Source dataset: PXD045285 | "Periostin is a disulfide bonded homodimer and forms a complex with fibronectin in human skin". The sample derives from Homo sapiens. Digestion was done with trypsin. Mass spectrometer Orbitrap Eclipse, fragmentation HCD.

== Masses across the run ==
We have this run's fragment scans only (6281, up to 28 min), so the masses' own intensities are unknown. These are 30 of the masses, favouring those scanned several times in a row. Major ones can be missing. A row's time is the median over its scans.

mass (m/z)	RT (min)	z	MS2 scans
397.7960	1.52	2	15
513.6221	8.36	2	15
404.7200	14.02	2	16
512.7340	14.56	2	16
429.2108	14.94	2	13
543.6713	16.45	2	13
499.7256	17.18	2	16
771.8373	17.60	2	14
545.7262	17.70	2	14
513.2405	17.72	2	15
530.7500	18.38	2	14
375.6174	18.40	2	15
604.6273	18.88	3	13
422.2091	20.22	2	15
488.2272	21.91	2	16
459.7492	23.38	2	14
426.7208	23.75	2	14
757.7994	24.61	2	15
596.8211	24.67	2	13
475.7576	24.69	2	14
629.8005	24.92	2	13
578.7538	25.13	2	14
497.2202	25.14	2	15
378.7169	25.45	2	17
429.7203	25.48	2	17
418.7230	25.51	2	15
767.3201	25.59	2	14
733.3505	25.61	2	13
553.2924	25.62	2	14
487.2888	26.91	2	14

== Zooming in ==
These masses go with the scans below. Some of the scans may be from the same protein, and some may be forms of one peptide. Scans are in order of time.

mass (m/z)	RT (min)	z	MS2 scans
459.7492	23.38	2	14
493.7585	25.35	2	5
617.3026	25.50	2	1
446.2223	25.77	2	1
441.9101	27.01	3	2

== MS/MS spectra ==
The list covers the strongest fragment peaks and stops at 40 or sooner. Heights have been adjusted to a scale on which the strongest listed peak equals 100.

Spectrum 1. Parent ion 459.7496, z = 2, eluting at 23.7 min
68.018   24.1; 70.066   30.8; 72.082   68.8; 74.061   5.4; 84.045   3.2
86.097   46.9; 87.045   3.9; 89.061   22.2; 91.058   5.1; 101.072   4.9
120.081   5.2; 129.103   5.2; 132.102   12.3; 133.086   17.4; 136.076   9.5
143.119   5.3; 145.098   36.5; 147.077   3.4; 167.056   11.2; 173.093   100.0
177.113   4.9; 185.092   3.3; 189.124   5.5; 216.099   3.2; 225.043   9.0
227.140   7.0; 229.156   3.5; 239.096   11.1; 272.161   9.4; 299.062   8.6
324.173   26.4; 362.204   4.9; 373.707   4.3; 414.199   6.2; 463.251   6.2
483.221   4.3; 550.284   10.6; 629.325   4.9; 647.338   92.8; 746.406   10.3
What each peak is: {"Imm-P": 70.066, "Imm-V": 72.082, "a1": 74.061, "y1-H2O": 129.103, "a2": 145.098, "b2": 173.093, "int. PS": 185.092, "int. GAS": 216.099, "b3": 272.161, "y7++": 324.173, "y4": 362.204, "y8++": 373.707, "int. PSTGA": 414.199, "y5": 463.251, "y6": 550.284, "y7-H2O": 629.325, "y7": 647.338, "y8": 746.406}
Peptide: TAVPSTGASK
Estimated confidence: 99%

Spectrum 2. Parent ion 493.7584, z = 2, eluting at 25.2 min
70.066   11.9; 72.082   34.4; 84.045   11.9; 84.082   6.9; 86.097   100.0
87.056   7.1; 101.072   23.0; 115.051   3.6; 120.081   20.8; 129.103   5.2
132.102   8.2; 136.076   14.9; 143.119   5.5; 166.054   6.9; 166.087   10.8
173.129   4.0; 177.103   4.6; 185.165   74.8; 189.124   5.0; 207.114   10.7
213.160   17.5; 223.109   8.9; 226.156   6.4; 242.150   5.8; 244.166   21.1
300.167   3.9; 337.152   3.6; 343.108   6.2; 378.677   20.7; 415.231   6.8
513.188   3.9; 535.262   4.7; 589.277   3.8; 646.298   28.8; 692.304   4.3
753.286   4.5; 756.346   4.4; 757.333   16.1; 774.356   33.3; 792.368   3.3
What each peak is: {"Imm-P": 70.066, "Imm-V": 72.082, "Imm-Q-NH3": 84.045, "Imm-K-NH3": 84.082, "Imm-L/I": 86.097, "Imm-N": 87.056, "Imm-Q": 101.072, "y1-H2O": 129.103, "a2": 185.165, "b2": 213.160, "y2-H2O": 226.156, "int. IQ": 242.150, "y2": 244.166, "y4": 415.231, "y5": 589.277, "y6": 646.298, "y7-NH3": 757.333, "y7": 774.356}
Peptide: VIQGC[+71.0371]GNPK
Estimated confidence: 90%

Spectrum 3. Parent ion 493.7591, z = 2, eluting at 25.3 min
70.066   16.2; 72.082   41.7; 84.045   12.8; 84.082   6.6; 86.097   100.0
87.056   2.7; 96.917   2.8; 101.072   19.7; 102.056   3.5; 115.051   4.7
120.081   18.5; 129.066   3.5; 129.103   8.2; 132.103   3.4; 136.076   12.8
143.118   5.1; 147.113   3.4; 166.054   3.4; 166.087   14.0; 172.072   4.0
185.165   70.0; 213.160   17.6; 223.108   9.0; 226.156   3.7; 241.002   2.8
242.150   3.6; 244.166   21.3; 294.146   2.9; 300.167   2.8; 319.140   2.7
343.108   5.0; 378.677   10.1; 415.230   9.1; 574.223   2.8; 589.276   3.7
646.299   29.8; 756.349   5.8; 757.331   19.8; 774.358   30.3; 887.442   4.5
Same precursor as scan 2 and at about the same time. Recurring here: scan 2's b2, y2, y4, y5, y6 and y7.
What each peak is: {"Imm-P": 70.066, "Imm-V": 72.082, "Imm-Q-NH3": 84.045, "Imm-K-NH3": 84.082, "Imm-L/I": 86.097, "Imm-N": 87.056, "Imm-Q": 101.072, "y1-H2O": 129.103, "y1": 147.113, "int. GN": 172.072, "a2": 185.165, "b2": 213.160, "y2-H2O": 226.156, "int. IQ": 242.150, "y2": 244.166, "y4": 415.230, "y5": 589.276, "y6": 646.299, "y7-NH3": 757.331, "y7": 774.358, "y8": 887.442}
Peptide: VIQGC[+71.0371]GNPK
Estimated confidence: 90%

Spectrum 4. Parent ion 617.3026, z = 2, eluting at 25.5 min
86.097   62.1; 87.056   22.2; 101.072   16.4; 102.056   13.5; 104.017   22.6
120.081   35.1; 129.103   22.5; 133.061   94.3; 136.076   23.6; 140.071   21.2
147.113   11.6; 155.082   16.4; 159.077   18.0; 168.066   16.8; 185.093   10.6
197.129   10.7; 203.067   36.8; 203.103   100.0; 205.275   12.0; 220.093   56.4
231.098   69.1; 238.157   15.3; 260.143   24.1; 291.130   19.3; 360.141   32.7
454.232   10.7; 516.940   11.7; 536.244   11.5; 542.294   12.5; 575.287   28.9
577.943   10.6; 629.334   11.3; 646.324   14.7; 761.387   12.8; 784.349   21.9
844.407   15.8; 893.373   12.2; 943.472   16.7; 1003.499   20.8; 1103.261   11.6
What each peak is: {"Imm-L/I": 86.097, "Imm-N": 87.056, "Imm-E": 102.056, "y1": 133.061, "int. AS": 159.077, "y2-NH3": 203.067, "a2": 203.103, "y2": 220.093, "b2": 231.098, "y3": 291.130, "b3": 360.141, "y7": 761.387, "b7": 844.407, "b8": 943.472, "y9": 1003.499}
Peptide: TEELNKEVASN
Estimated confidence: 99%

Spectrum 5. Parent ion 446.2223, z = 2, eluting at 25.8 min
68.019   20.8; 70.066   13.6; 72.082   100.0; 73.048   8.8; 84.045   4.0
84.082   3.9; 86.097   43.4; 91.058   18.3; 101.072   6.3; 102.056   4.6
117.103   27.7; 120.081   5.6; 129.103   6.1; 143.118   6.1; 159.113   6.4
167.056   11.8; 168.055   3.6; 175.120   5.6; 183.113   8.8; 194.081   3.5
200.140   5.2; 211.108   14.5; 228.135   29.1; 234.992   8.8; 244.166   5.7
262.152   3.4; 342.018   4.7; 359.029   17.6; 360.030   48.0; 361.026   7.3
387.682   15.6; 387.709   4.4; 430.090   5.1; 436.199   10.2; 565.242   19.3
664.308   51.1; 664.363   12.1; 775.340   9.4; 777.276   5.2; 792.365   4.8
What each peak is: {"Imm-V": 72.082, "Imm-E-H2O": 84.045, "Imm-Q": 101.072, "Imm-E": 102.056, "y1": 175.120, "a2": 200.140, "b2-NH3": 211.108, "b2": 228.135, "y2": 262.152, "y6-H2O++": 387.682, "y3": 436.199, "y4": 565.242, "y5": 664.308, "y6-NH3": 775.340, "y6": 792.365}
Peptide: VQVEC[+71.0371]SR
Estimated confidence: 90%

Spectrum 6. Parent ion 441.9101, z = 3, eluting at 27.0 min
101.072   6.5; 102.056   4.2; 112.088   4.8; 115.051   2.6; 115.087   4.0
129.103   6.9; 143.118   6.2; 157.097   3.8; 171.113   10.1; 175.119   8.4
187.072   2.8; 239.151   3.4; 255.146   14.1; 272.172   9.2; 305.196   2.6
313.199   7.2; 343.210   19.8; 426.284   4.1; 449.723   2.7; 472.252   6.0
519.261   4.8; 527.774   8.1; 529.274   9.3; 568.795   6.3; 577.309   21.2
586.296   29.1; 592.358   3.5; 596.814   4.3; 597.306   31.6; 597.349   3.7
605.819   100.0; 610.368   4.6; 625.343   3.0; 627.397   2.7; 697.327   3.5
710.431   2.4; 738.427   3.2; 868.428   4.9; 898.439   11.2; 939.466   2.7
What each peak is: {"Imm-Q": 101.072, "Imm-E": 102.056, "Imm-R-NH3": 112.088, "int. GG": 115.051, "int. GV-CO": 129.103, "a2": 143.118, "int. GV": 157.097, "b2": 171.113, "y1": 175.119, "int. GE": 187.072, "y2-NH3": 255.146, "y2": 272.172, "int. GVR": 313.199, "y3": 343.210, "b4": 426.284, "y9++": 449.723, "y4": 472.252, "y10-NH3++": 519.261, "y10++": 527.774, "y5": 529.274, "y11-NH3++": 568.795, "y11++": 577.309, "y6": 586.296, "b6-H2O": 592.358, "y12-H2O++": 596.814, "y12-NH3++": 597.306, "y12++": 605.819, "b6": 610.368, "y7-NH3": 697.327, "a7": 710.431, "b7": 738.427, "y9": 898.439}
Peptide: LGVRPSQGGEAPR
Estimated confidence: 99%

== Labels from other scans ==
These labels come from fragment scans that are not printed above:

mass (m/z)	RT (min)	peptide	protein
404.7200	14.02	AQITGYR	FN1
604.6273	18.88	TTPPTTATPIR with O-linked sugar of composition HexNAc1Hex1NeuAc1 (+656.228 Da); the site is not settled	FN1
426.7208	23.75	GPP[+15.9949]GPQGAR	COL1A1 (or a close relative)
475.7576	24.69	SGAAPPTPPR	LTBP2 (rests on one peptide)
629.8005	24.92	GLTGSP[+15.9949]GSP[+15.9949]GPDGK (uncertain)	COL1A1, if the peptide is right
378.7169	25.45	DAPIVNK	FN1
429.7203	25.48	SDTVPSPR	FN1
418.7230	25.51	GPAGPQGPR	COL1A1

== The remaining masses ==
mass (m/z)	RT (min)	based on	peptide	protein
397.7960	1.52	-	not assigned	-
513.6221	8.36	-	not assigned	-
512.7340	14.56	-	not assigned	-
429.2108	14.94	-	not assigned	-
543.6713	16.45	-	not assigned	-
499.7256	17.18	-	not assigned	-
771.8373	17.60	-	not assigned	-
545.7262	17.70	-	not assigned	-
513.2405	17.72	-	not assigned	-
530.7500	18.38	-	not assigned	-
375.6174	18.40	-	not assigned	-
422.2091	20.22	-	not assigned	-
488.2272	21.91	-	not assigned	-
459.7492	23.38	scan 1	TAVPSTGASK	FN1
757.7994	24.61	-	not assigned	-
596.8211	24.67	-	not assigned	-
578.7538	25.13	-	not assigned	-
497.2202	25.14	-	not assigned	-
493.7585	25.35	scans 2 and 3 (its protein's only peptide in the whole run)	VIQGC[+71.0371]GNPK	GPC1 (rests on one peptide)
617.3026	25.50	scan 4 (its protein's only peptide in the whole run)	TEELNKEVASN	KRT16 (or a close relative), a contaminant (rests on one peptide)
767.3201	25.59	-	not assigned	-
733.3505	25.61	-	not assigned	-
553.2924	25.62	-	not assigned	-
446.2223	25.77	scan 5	VQVEC[+71.0371]SR	COL12A1
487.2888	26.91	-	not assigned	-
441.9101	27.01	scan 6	LGVRPSQGGEAPR	FN1

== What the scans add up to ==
- Scans 1 and 6: 2 peptides of Fibronectin (FN1, P02751). These scans cover residues 19-28 and 1117-1129 of its 2477 residues.